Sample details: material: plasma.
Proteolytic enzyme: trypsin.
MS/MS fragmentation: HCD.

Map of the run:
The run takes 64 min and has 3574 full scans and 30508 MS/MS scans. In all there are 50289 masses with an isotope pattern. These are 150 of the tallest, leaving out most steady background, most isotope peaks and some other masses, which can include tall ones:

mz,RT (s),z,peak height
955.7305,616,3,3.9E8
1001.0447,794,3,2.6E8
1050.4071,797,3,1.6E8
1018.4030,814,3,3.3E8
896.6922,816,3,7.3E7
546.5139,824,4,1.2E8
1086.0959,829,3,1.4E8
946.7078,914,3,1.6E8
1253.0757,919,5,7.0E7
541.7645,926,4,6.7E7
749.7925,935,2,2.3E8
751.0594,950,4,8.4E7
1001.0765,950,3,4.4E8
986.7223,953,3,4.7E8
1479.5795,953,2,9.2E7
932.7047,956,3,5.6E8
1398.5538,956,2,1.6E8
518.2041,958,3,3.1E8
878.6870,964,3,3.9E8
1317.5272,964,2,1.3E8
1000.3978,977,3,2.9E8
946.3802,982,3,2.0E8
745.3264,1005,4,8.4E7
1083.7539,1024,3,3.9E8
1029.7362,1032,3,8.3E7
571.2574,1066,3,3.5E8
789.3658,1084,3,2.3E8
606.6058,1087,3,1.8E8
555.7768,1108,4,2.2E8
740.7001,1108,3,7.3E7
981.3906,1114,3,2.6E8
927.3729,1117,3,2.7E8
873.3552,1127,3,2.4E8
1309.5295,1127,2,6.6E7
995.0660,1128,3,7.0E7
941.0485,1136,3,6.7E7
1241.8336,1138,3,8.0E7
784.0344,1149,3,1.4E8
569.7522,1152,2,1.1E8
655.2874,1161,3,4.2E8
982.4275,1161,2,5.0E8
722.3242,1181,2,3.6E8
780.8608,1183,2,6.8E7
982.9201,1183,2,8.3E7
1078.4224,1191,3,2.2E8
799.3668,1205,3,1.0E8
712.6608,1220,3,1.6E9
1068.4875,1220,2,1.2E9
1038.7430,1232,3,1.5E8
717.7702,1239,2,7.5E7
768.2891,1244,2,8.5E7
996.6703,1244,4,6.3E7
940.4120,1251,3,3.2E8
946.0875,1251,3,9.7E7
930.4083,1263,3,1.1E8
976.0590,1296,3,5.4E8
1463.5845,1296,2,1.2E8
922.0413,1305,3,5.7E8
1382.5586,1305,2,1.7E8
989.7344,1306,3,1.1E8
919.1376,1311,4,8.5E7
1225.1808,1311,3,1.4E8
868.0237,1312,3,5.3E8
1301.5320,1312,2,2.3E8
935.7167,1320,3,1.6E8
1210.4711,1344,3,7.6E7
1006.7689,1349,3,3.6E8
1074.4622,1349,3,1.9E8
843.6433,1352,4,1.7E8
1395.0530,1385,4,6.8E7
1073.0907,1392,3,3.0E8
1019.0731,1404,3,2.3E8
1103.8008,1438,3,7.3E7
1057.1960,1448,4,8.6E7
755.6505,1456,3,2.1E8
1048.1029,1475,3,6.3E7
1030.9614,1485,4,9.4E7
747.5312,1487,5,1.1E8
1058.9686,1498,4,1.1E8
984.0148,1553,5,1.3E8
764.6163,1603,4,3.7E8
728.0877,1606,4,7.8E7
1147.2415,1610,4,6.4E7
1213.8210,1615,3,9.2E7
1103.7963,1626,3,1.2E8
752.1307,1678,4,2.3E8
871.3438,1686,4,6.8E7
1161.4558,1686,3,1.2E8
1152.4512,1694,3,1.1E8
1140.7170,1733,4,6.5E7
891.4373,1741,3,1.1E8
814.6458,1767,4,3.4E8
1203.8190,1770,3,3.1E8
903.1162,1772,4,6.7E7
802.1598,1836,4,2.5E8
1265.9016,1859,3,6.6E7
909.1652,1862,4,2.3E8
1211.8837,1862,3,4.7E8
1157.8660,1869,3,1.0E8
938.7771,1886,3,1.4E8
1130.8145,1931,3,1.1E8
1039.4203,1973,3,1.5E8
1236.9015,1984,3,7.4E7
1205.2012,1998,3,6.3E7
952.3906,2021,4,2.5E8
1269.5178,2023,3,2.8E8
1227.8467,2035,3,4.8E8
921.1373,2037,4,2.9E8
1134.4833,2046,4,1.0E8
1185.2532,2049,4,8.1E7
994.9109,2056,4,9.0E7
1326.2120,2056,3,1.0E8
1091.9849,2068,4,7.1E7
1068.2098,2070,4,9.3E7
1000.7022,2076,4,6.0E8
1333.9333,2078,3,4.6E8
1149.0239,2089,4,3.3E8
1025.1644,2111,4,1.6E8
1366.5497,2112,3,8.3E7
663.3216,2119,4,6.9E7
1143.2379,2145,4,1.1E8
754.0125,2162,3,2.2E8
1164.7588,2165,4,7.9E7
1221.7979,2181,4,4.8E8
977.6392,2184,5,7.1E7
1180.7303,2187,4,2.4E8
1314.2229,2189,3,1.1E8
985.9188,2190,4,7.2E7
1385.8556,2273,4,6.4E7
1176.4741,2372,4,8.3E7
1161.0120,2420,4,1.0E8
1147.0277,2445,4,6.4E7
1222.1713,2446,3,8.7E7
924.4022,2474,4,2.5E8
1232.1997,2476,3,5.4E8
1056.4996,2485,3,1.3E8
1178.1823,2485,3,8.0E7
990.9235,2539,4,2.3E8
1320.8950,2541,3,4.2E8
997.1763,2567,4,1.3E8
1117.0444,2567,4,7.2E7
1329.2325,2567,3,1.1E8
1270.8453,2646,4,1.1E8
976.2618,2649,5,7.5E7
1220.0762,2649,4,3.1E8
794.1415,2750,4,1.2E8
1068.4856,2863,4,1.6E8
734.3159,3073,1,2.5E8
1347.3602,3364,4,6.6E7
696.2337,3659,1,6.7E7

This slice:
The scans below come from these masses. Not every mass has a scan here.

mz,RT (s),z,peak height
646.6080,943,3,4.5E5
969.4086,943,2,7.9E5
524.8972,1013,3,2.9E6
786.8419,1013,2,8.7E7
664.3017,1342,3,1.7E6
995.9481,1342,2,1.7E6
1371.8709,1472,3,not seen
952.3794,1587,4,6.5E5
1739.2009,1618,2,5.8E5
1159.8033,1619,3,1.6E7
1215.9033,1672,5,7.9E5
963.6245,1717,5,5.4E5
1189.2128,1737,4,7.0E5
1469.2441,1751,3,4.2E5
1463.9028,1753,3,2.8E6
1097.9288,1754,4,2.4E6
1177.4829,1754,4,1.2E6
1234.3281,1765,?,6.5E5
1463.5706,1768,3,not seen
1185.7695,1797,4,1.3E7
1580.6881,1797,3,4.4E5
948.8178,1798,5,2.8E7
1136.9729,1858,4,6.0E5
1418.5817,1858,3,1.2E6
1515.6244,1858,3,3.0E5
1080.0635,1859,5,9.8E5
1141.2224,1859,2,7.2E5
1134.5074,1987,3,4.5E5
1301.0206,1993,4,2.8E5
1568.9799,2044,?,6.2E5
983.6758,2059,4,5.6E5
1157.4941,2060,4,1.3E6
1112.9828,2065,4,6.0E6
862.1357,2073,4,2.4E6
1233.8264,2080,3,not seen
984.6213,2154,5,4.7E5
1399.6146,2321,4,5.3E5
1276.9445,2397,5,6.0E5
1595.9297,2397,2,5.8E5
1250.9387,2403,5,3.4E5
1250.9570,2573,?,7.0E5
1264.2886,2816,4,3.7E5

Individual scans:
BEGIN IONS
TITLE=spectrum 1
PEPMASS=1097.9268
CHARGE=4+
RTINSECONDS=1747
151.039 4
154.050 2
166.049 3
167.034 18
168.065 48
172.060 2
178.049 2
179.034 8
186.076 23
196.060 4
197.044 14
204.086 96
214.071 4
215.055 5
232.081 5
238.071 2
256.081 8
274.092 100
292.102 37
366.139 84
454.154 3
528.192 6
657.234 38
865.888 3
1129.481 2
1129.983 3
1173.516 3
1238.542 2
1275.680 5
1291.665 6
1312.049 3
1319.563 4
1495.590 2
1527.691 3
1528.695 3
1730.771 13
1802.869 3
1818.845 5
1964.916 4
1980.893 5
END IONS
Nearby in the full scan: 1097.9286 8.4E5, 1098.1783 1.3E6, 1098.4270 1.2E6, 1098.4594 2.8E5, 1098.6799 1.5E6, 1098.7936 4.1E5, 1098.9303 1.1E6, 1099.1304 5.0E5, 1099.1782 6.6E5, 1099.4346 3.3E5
Possible peptides: no reliable match

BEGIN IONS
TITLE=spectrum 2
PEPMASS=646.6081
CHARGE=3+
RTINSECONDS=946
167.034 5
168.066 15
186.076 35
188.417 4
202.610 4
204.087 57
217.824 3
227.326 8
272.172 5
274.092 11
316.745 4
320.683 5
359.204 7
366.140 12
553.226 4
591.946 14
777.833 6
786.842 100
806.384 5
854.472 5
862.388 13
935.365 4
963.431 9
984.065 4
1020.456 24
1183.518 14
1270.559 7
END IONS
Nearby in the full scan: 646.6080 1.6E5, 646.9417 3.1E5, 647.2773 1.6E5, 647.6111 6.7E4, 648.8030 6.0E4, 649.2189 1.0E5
Possible peptides:
- GGSTSYGTGSETESPR, carrying O-linked sugar of composition HexNAc1Hex1 (+365.132 Da) at an undetermined site 0.90
Fragment annotation: 786.842 is Y0++; 204.087 is oxonium HexNAc; 186.076 is oxonium HexNAc-H2O; 1020.456 is y10+; 168.066 is oxonium HexNAc-2H2O; 1183.518 is y11+; 862.388 is y8+; 366.140 is oxonium HexHexNAc; 963.431 is y9+; 1270.559 is y12+; 359.204 is y3+; 272.172 is y2+; 553.226 is b6+

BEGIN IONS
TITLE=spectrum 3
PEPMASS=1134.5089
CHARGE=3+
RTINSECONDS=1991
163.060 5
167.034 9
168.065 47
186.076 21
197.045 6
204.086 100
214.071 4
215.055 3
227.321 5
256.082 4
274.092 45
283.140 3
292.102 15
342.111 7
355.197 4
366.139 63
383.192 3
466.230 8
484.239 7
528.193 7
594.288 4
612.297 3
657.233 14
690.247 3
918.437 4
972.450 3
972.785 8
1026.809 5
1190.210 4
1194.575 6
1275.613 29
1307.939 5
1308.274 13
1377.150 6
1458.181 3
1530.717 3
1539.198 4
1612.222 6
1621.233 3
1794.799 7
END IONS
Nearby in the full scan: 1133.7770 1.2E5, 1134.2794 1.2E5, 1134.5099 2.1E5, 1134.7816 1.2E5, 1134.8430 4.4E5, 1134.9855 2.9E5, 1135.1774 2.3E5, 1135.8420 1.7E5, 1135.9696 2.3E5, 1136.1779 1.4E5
Possible peptides: unidentified

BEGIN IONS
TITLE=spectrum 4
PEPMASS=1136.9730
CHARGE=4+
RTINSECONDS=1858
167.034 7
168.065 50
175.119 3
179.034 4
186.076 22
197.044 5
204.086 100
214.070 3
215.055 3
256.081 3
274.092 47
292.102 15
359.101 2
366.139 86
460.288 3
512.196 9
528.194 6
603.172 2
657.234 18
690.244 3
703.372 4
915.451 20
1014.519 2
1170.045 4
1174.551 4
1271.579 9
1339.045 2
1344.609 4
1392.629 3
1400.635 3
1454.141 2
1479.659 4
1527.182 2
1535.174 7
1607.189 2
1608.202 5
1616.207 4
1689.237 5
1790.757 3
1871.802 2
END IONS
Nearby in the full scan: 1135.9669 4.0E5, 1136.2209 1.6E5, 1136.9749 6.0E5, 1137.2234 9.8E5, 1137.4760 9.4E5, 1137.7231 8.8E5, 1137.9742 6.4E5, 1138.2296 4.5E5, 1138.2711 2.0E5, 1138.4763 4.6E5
Possible peptides:
- GLTFQQNASSMC[+57.0215]VPDQDTAIR, glycosylated (about 2206 Da of glycan, composition uncertain) 0.90
Fragment annotation: 204.086 is oxonium HexNAc; 366.139 is oxonium HexHexNAc; 168.065 is oxonium HexNAc-2H2O; 274.092 is oxonium NeuAc-H2O; 186.076 is oxonium HexNAc-H2O; 915.451 is y8+; 657.234 is oxonium HexHexNAcNeuAc; 292.102 is oxonium NeuAc; 1271.579 is Y1++; 512.196 is oxonium HexHexNAcFuc; 1535.174 is Y4++; 528.194 is oxonium Hex2HexNAc; 1616.207 is Y5++; 703.372 is y6+; 1174.551 is y10+; 1170.045 is Y0++; 1479.659 is y13+; 1344.609 is Y1+Fuc++; 175.119 is y1+; 1392.629 is y12+; 460.288 is y4+; 1014.519 is y9+; 1454.141 is Y3++

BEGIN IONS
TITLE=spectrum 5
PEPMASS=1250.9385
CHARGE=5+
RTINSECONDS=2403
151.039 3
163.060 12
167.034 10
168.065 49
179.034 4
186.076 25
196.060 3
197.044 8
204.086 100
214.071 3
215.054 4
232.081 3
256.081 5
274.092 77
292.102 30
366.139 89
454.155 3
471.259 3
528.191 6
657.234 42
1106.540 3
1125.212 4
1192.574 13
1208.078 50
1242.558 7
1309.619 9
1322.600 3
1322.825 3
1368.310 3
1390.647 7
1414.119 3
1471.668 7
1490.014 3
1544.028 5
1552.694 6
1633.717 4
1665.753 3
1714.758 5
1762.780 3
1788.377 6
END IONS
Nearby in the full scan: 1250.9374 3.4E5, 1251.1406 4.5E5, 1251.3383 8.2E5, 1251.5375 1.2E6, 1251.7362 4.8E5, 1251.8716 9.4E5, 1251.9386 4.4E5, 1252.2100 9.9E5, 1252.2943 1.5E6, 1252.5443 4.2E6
Possible peptides: unassigned

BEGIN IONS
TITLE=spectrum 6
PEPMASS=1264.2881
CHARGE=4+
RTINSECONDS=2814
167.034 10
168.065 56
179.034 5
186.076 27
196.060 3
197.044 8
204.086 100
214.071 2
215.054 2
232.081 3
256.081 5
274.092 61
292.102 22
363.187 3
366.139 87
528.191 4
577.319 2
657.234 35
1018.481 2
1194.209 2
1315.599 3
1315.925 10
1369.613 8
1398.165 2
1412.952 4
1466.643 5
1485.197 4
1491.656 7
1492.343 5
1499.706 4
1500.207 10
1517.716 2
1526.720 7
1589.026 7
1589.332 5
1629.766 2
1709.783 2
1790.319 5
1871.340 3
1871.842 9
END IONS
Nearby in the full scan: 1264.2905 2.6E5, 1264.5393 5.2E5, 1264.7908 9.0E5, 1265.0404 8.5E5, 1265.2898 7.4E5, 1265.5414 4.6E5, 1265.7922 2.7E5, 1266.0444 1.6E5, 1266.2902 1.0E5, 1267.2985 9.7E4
Possible peptides: unknown

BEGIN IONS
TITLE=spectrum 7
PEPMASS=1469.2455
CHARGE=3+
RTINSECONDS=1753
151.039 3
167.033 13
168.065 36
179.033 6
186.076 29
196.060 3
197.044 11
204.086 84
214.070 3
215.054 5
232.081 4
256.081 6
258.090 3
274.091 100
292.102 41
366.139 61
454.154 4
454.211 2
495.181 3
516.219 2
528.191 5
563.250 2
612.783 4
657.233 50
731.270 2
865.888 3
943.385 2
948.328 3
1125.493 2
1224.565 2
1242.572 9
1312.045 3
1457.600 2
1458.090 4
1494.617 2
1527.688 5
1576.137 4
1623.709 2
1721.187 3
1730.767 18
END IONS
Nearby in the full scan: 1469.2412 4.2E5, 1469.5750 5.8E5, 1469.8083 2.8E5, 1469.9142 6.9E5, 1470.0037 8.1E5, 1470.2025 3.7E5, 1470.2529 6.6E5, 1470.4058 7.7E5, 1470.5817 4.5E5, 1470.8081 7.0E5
Possible peptides: not identified

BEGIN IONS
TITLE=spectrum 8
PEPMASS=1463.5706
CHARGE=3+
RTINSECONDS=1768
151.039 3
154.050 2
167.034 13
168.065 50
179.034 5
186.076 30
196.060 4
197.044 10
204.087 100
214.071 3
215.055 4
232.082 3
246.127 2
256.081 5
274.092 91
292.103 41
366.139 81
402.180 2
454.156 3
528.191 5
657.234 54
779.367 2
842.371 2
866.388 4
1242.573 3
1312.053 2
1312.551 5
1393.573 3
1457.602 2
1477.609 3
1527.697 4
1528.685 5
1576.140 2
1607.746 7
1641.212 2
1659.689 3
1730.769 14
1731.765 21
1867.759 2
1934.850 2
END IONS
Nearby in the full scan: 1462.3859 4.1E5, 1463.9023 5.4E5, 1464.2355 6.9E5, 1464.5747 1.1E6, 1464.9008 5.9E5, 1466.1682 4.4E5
Possible peptides: unidentified

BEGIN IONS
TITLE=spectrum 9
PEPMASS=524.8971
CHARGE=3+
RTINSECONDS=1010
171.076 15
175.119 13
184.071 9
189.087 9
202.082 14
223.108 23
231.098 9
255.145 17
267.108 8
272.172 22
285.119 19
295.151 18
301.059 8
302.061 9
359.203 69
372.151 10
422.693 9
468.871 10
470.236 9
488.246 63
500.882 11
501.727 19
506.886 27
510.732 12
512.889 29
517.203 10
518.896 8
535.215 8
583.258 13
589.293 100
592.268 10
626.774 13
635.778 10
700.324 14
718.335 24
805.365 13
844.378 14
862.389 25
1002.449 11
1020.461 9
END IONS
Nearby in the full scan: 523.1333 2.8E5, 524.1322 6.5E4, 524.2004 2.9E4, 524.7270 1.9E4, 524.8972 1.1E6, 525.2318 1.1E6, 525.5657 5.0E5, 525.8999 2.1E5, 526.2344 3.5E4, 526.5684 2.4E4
Possible peptides:
- GGSTSYGTGSETESPR 0.99
Fragment annotation: 589.293 is y5+; 359.203 is y3+; 488.246 is y4+; 862.389 is y8+; 718.335 is y6+; 272.172 is y2+; 285.119 is b4-H2O+; 501.727 is y10-H2O++; 295.151 is y5++; 255.145 is y2-NH3+; 171.076 is int ST-H2O; 700.324 is y6-H2O+; 202.082 is b3+; 844.378 is y8-H2O+; 583.258 is y11-H2O++; 175.119 is y1+; 626.774 is y12-H2O++; 805.365 is y7+; 510.732 is y10++; 1002.449 is y10-H2O+; 635.778 is y12++; 372.151 is b5-H2O+; 592.268 is y11++; 470.236 is y4-H2O+; 184.071 is b3-H2O+; 422.693 is y8-H2O++; 1020.461 is y10+; 189.087 is int ST; 231.098 is int ET; 518.896 is parent-H2O+++; 535.215 is b6-H2O+

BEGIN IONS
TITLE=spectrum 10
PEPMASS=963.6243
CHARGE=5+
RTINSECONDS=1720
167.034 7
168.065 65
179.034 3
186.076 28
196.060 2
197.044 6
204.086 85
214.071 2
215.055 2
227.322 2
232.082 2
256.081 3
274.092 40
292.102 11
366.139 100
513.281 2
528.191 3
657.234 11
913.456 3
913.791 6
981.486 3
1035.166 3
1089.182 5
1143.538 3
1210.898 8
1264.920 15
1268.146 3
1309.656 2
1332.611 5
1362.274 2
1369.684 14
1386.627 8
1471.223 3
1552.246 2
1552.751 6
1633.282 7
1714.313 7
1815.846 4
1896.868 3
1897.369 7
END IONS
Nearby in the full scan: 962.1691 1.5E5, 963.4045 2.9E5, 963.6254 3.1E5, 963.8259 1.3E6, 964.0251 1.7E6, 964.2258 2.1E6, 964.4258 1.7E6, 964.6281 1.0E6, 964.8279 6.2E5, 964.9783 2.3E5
Possible peptides: none found

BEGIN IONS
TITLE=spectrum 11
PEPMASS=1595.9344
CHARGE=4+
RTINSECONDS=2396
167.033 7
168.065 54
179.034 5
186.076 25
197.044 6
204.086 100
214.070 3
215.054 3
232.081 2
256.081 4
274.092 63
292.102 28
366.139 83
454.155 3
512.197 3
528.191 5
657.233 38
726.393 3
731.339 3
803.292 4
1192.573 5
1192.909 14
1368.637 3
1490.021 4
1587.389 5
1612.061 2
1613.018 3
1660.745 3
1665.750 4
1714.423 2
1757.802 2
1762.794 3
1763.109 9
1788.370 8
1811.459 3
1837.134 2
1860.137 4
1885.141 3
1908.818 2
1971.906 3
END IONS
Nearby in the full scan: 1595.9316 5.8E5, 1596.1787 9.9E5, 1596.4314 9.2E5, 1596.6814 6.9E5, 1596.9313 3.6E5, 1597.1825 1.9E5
Possible peptides: no confident match

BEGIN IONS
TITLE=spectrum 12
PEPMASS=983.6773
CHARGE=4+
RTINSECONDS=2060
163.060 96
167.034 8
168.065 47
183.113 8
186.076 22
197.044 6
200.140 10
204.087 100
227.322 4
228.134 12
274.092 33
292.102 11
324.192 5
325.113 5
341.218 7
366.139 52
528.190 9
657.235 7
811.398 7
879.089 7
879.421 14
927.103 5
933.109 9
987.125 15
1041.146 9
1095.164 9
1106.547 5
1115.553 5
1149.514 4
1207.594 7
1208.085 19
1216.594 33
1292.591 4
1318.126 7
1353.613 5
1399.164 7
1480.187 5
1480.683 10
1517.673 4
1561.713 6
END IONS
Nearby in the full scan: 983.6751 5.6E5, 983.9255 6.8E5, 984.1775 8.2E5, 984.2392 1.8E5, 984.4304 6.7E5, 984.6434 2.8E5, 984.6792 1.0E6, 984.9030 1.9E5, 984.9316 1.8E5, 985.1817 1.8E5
Possible peptides: unidentified

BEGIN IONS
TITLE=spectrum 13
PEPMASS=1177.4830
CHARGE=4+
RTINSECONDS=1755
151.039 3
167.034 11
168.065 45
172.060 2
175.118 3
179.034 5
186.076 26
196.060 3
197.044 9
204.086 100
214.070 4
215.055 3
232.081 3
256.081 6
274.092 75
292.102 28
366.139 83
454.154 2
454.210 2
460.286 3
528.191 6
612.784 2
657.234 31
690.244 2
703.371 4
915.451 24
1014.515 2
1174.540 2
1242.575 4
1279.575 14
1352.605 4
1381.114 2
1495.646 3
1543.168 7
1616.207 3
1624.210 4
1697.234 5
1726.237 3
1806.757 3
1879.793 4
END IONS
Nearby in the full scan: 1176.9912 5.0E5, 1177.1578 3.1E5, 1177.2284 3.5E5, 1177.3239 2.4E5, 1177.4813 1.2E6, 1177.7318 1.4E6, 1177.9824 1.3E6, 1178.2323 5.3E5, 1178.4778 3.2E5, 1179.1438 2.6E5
Possible peptides:
- GLTFQQN[+2350.8304]ASSM[+15.9949]C[+57.0215]VPDQDTAIR selected as M+1 0.90
Fragment annotation: 204.086 is oxonium HexNAc; 366.139 is oxonium HexHexNAc; 274.092 is oxonium NeuAc-H2O; 168.065 is oxonium HexNAc-2H2O; 657.234 is oxonium HexHexNAcNeuAc; 292.102 is oxonium NeuAc; 186.076 is oxonium HexNAc-H2O; 915.451 is y8+; 1279.575 is Y1++; 1543.168 is Y4++; 528.191 is oxonium Hex2HexNAc; 703.371 is y6+; 1352.605 is Y1+Fuc++; 175.118 is y1+; 460.286 is y4+; 1495.646 is y13+; 1381.114 is Y2++; 1014.515 is y9+; 1174.540 is y10+

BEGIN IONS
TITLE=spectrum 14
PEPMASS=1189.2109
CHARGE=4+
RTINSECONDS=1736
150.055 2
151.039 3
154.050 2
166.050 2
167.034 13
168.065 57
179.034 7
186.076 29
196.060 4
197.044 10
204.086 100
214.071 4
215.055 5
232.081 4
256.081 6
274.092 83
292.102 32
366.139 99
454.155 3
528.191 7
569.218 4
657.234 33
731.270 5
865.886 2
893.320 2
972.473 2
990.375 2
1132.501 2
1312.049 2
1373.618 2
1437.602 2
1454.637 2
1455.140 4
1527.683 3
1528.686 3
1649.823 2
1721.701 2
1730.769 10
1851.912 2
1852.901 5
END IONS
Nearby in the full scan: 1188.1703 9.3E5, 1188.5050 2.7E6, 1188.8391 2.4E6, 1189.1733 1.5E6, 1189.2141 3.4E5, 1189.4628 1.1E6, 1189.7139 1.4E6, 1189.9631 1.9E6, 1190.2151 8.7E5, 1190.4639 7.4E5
Possible peptides: none found

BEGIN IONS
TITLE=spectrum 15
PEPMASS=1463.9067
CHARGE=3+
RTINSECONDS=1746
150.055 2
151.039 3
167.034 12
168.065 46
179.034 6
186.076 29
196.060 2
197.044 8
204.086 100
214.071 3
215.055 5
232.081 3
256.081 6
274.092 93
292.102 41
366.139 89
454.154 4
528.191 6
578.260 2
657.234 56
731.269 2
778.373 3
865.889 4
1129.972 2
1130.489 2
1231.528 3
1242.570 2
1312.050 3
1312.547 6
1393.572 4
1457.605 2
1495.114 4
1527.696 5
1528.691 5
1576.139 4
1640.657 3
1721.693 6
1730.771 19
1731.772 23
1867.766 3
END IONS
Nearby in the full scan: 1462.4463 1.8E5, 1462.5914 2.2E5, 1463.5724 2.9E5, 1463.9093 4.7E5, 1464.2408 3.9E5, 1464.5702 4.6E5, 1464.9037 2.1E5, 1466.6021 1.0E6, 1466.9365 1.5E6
Possible peptides: unidentified

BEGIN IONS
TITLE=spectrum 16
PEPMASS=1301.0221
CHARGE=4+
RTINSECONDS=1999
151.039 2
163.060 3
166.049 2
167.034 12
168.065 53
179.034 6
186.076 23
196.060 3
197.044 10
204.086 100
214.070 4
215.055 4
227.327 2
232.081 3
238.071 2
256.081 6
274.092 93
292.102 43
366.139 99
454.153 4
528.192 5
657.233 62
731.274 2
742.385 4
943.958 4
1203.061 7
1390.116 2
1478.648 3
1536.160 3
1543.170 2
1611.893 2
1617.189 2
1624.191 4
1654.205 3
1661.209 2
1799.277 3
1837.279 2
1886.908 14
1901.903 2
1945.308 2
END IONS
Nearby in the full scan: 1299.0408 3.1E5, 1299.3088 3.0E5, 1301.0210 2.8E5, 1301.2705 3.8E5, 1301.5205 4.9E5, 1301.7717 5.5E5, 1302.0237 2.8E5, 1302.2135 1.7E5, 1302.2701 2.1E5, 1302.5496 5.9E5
Possible peptides: no peptide assigned

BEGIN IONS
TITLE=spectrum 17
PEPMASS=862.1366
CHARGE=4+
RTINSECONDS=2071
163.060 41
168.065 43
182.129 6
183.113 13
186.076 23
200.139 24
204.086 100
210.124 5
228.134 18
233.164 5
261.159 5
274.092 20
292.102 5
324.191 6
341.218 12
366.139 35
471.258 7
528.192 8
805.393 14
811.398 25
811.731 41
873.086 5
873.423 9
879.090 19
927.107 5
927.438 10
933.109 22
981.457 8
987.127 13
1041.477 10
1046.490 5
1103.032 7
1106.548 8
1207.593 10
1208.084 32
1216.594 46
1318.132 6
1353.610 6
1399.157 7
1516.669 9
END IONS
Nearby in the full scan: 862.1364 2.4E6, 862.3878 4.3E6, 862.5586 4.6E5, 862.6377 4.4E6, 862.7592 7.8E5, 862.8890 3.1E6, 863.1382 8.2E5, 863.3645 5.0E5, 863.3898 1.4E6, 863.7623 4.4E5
Possible peptides: unknown

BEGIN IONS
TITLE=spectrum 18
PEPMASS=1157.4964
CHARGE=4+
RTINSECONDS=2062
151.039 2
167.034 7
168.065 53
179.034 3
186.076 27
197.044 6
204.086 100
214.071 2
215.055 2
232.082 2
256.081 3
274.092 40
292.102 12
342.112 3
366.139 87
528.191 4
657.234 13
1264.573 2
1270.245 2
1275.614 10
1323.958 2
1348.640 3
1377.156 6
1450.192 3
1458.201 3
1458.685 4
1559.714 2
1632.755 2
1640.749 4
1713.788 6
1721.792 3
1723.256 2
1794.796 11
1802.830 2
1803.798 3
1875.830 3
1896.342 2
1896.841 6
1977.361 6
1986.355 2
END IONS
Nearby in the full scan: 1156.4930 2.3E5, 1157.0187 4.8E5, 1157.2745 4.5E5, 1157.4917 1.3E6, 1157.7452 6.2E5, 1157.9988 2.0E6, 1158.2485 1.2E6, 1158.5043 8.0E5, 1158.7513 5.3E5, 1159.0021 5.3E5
Possible peptides: unidentified

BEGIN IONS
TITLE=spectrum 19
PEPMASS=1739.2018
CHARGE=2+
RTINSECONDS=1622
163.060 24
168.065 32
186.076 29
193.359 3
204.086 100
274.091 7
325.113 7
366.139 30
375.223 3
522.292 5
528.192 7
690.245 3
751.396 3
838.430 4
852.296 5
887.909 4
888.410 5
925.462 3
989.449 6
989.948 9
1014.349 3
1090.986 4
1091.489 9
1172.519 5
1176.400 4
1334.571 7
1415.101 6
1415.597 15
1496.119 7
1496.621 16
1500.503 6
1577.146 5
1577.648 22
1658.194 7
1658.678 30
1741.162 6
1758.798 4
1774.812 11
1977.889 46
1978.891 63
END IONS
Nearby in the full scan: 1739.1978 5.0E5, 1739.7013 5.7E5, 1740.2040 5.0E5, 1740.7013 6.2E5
Possible peptides:
- FSDGLESNSSTQFEVK with an N-glycan of about 1703 Da, composition not settled 0.90
Fragment annotation: 204.086 is oxonium HexNAc; 1978.891 is Y1+ M+1; 1977.889 is Y1+; 168.065 is oxonium HexNAc-2H2O; 366.139 is oxonium HexHexNAc; 186.076 is oxonium HexNAc-H2O; 1774.812 is Y0+; 1091.489 is Y2++ M+1; 989.948 is Y1++ M+1; 528.192 is oxonium Hex2HexNAc; 989.449 is Y1++; 888.410 is Y0++ M+1; 522.292 is y4+; 1090.986 is Y2++; 838.430 is y7+; 887.909 is Y0++; 375.223 is y3+; 751.396 is y6+; 925.462 is y8+

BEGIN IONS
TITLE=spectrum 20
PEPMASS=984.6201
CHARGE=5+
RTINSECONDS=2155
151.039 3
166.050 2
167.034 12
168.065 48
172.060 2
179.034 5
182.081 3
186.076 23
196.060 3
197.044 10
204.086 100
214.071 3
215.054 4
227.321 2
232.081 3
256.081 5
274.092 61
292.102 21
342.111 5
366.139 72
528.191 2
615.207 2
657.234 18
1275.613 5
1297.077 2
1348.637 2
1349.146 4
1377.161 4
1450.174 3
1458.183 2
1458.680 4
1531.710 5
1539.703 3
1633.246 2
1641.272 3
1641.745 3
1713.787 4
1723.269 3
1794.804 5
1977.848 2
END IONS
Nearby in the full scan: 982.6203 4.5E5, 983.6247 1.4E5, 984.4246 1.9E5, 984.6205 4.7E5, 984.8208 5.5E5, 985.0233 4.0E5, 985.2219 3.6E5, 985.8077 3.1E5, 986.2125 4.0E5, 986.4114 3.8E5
Possible peptides: no reliable match

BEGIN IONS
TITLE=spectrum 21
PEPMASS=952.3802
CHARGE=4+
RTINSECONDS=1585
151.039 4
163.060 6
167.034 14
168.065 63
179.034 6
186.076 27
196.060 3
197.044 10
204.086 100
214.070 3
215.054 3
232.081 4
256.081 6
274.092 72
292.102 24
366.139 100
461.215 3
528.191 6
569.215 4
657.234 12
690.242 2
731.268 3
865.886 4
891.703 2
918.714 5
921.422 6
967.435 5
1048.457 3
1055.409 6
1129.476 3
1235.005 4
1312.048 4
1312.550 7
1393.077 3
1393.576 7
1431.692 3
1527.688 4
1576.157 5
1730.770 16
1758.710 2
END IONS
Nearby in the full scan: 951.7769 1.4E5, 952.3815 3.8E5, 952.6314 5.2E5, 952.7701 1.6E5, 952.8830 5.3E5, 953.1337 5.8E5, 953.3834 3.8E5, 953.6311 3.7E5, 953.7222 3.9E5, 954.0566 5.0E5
Possible peptides: unidentified

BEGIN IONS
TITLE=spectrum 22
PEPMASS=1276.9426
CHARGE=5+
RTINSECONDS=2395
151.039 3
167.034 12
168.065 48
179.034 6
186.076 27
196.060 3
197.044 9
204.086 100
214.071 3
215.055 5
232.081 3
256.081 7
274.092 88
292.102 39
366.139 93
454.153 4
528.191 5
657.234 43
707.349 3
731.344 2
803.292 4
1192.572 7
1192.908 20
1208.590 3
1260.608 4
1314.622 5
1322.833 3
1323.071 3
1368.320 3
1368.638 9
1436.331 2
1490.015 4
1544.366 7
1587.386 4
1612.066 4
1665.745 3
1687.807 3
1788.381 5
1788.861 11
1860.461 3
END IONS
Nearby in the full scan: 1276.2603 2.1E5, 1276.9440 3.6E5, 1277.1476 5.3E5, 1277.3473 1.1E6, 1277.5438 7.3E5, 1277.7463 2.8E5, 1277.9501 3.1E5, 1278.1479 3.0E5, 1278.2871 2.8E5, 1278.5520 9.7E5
Possible peptides: unassigned

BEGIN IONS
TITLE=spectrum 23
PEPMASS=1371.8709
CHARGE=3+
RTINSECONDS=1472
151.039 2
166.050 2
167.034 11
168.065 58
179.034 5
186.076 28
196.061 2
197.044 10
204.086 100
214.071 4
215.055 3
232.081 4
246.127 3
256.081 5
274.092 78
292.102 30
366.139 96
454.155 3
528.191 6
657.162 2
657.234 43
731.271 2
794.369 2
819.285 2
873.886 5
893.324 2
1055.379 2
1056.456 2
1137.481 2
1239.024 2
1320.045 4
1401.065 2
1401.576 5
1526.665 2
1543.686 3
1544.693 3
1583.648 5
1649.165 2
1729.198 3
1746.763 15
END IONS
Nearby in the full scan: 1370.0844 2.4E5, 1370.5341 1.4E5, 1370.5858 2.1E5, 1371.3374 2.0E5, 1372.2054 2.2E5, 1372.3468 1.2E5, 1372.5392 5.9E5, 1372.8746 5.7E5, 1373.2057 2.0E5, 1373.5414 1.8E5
Possible peptides: no peptide assigned

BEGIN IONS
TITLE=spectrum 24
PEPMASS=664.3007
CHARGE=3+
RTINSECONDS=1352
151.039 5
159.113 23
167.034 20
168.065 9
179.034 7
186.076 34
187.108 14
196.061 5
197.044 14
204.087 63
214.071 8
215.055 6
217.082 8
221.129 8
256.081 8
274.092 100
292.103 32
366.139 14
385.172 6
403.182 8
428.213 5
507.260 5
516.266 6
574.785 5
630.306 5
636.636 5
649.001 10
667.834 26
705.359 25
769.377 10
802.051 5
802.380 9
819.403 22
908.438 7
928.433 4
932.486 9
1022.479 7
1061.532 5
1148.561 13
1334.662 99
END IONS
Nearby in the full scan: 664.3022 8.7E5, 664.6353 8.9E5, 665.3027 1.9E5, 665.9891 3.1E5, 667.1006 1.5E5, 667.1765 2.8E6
Possible peptides:
- SVSEINPTTQMK and O-linked sugar of composition HexNAc1Hex1NeuAc1 (+656.228 Da), position not fixed by the fragments 0.90
Fragment annotation: 274.092 is oxonium NeuAc-H2O; 1334.662 is Y0+; 204.087 is oxonium HexNAc; 186.076 is oxonium HexNAc-H2O; 292.103 is oxonium NeuAc; 667.834 is Y0++; 705.359 is y6+; 159.113 is a2+; 819.403 is y7+; 366.139 is oxonium HexHexNAc; 187.108 is b2+; 1148.561 is y10+; 769.377 is Y1++; 802.380 is y7-NH3+; 168.065 is oxonium HexNAc-2H2O; 932.486 is y8+; 217.082 is int SE; 403.182 is b4+; 385.172 is b4-H2O+; 516.266 is b5+; 574.785 is y10++; 630.306 is b6+; 507.260 is y4+; 1061.532 is y9+; 428.213 is int PTTQ

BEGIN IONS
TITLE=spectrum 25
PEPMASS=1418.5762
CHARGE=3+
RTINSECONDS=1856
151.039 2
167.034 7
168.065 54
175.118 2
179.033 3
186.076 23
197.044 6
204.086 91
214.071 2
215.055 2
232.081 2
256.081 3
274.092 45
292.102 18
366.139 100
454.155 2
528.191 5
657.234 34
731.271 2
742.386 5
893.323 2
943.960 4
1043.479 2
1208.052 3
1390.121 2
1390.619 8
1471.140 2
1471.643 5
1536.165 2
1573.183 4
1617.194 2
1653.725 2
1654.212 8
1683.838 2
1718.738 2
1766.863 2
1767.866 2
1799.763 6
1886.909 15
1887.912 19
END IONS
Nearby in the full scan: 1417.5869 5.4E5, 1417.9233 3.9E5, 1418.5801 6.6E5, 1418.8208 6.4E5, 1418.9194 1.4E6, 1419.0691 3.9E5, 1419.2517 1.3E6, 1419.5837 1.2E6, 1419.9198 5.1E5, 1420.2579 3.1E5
Possible peptides:
- LAN[+2569.9046]LTQGEDQYYLR 0.90
Fragment annotation: 366.139 is oxonium HexHexNAc; 204.086 is oxonium HexNAc; 168.065 is oxonium HexNAc-2H2O; 274.092 is oxonium NeuAc-H2O; 657.234 is oxonium HexHexNAcNeuAc; 186.076 is oxonium HexNAc-H2O; 1887.912 is Y1+ M+1; 292.102 is oxonium NeuAc; 1886.909 is Y1+; 528.191 is oxonium Hex2HexNAc; 742.386 is y5+; 943.960 is Y1++; 175.118 is y1+; 1043.479 is y8+; 1683.838 is Y0+

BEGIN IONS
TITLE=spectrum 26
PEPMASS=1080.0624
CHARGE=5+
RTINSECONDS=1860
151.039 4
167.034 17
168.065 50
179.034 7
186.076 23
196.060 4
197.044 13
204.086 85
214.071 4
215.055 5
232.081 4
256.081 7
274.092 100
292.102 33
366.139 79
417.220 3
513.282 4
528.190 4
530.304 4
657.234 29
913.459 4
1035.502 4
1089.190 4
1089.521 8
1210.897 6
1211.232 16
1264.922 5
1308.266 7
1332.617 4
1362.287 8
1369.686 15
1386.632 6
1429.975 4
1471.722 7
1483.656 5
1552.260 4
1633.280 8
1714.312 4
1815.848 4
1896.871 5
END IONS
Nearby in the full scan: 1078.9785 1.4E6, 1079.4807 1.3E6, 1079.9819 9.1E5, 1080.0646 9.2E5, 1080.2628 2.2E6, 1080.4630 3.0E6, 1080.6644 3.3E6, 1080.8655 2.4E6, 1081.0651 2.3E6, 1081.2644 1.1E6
Possible peptides: unknown

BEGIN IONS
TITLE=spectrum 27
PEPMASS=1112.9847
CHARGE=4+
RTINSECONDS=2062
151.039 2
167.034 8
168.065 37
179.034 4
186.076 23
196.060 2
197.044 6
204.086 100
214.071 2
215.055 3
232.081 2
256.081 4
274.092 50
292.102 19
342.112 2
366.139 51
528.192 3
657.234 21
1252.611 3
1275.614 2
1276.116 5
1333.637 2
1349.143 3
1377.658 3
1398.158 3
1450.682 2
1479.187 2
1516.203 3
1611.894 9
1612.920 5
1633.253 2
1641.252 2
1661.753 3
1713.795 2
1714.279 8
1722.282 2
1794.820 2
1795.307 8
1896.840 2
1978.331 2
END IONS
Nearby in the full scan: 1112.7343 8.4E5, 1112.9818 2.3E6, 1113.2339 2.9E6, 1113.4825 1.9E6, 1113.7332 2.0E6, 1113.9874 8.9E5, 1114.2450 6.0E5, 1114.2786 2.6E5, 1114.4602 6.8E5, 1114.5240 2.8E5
Possible peptides: none found

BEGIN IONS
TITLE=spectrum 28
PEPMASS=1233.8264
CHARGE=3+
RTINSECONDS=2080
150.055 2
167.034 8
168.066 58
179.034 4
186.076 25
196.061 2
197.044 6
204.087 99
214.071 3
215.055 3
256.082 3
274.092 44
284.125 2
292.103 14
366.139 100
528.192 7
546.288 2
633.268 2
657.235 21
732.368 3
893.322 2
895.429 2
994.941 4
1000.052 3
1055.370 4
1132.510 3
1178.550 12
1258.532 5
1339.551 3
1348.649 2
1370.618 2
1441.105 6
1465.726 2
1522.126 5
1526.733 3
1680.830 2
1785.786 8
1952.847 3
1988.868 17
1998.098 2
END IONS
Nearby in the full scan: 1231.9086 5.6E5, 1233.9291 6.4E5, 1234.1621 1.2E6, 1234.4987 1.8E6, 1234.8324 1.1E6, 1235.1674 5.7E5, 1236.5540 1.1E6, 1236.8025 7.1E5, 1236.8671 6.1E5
Possible peptides:
- N[+1913.6770]YC[+57.0215]GLPGEYWLGNDK 0.90
Fragment annotation: 366.139 is oxonium HexHexNAc; 204.087 is oxonium HexNAc; 168.066 is oxonium HexNAc-2H2O; 274.092 is oxonium NeuAc-H2O; 186.076 is oxonium HexNAc-H2O; 657.235 is oxonium HexHexNAcNeuAc; 1988.868 is Y1+; 292.103 is oxonium NeuAc; 1178.550 is y10+; 1785.786 is Y0+; 528.192 is oxonium Hex2HexNAc; 1258.532 is Y4++; 994.941 is Y1++; 1339.551 is Y5++; 732.368 is y6+; 895.429 is y7+; 546.288 is y5+; 633.268 is int PGEYW; 284.125 is int PGE; 1348.649 is y12+

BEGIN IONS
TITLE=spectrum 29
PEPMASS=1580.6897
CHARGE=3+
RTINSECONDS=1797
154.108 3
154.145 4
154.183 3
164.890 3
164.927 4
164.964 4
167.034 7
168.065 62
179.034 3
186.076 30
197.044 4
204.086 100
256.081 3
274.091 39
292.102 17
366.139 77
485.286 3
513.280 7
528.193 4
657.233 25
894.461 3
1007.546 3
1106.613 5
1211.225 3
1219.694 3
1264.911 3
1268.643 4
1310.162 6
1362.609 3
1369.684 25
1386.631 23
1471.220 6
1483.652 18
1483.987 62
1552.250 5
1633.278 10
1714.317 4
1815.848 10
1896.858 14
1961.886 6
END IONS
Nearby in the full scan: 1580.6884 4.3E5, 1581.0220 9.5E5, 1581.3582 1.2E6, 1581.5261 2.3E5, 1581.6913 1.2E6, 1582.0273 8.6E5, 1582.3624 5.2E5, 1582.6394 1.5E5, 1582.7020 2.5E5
Possible peptides:
- VYIHPFHLVIHN[+2204.7724]ESTC[+57.0215]EQLAK 0.90
Fragment annotation: 204.086 is oxonium HexNAc; 366.139 is oxonium HexHexNAc; 168.065 is oxonium HexNAc-2H2O; 274.091 is oxonium NeuAc-H2O; 186.076 is oxonium HexNAc-H2O; 657.233 is oxonium HexHexNAcNeuAc; 1369.684 is Y1++; 292.102 is oxonium NeuAc; 1633.278 is Y4++; 513.280 is b4+; 1471.220 is Y2++; 1552.250 is Y3++; 1106.613 is b9+; 528.193 is oxonium Hex2HexNAc; 1007.546 is b8+; 894.461 is b7+; 1219.694 is b10+; 485.286 is a4+

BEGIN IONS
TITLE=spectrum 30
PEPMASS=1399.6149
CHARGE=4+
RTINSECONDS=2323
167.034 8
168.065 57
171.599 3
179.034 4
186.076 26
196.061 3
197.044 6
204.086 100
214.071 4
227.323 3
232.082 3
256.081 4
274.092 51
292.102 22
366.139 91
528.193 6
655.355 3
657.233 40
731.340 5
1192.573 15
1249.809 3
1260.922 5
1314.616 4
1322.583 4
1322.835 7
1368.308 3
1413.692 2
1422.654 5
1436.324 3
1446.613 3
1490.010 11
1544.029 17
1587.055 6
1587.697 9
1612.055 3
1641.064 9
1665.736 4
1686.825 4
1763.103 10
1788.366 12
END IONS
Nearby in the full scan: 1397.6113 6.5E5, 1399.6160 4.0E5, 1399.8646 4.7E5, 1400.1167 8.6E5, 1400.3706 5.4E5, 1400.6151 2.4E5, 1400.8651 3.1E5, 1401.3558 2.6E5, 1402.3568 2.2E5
Possible peptides: unassigned

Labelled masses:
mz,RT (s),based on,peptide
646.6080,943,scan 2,"GGSTSYGTGSETESPR plus O-linked sugar of composition HexNAc1Hex1 (+365.132 Da), site not determined"
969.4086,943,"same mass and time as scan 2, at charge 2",GGSTSYGTGSETESPR with O-linked sugar of composition HexNAc1Hex1 (+365.132 Da) (unlocalised)
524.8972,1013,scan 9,GGSTSYGTGSETESPR
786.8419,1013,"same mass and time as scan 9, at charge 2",GGSTSYGTGSETESPR
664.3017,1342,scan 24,"SVSEINPTTQMK and O-linked sugar of composition HexNAc1Hex1NeuAc1 (+656.228 Da), position not fixed by the fragments"
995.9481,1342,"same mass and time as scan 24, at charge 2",SVSEINPTTQMK with O-linked sugar of composition HexNAc1Hex1NeuAc1 (+656.228 Da); the site is not settled
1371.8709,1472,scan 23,not assigned
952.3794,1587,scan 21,not assigned
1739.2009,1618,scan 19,"FSDGLESNSSTQFEVK, glycosylated (about 1703 Da of glycan, composition uncertain)"
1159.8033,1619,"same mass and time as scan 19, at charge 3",FSDGLESNSSTQFEVK carrying about 1703 Da of N-glycan of unsettled composition
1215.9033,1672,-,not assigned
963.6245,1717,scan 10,not assigned
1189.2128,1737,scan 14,not assigned
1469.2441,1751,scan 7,not assigned
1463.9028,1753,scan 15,not assigned
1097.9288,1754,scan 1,not assigned
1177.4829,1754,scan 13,GLTFQQN[+2350.8304]ASSM[+15.9949]C[+57.0215]VPDQDTAIR selected as M+1
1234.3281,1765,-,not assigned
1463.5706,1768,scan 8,not assigned
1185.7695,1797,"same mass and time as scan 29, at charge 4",VYIHPFHLVIHN[+2204.7724]ESTC[+57.0215]EQLAK
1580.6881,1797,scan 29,VYIHPFHLVIHN[+2204.7724]ESTC[+57.0215]EQLAK
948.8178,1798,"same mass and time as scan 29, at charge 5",VYIHPFHLVIHN[+2204.7724]ESTC[+57.0215]EQLAK
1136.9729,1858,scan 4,"GLTFQQNASSMC[+57.0215]VPDQDTAIR, glycosylated (about 2206 Da of glycan, composition uncertain)"
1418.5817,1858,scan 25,LAN[+2569.9046]LTQGEDQYYLR
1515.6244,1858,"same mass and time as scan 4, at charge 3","GLTFQQNASSMC[+57.0215]VPDQDTAIR with an N-glycan of about 2206 Da, composition not settled"
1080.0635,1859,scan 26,not assigned
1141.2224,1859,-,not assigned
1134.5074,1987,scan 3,not assigned
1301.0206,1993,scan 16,not assigned
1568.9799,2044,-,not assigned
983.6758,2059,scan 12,not assigned
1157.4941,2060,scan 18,not assigned
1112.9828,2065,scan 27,not assigned
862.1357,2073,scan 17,not assigned
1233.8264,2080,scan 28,N[+1913.6770]YC[+57.0215]GLPGEYWLGNDK
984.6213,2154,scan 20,not assigned
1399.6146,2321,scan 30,not assigned
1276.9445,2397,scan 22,not assigned
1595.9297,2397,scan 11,not assigned
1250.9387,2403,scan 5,not assigned
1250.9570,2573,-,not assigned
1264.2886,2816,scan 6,not assigned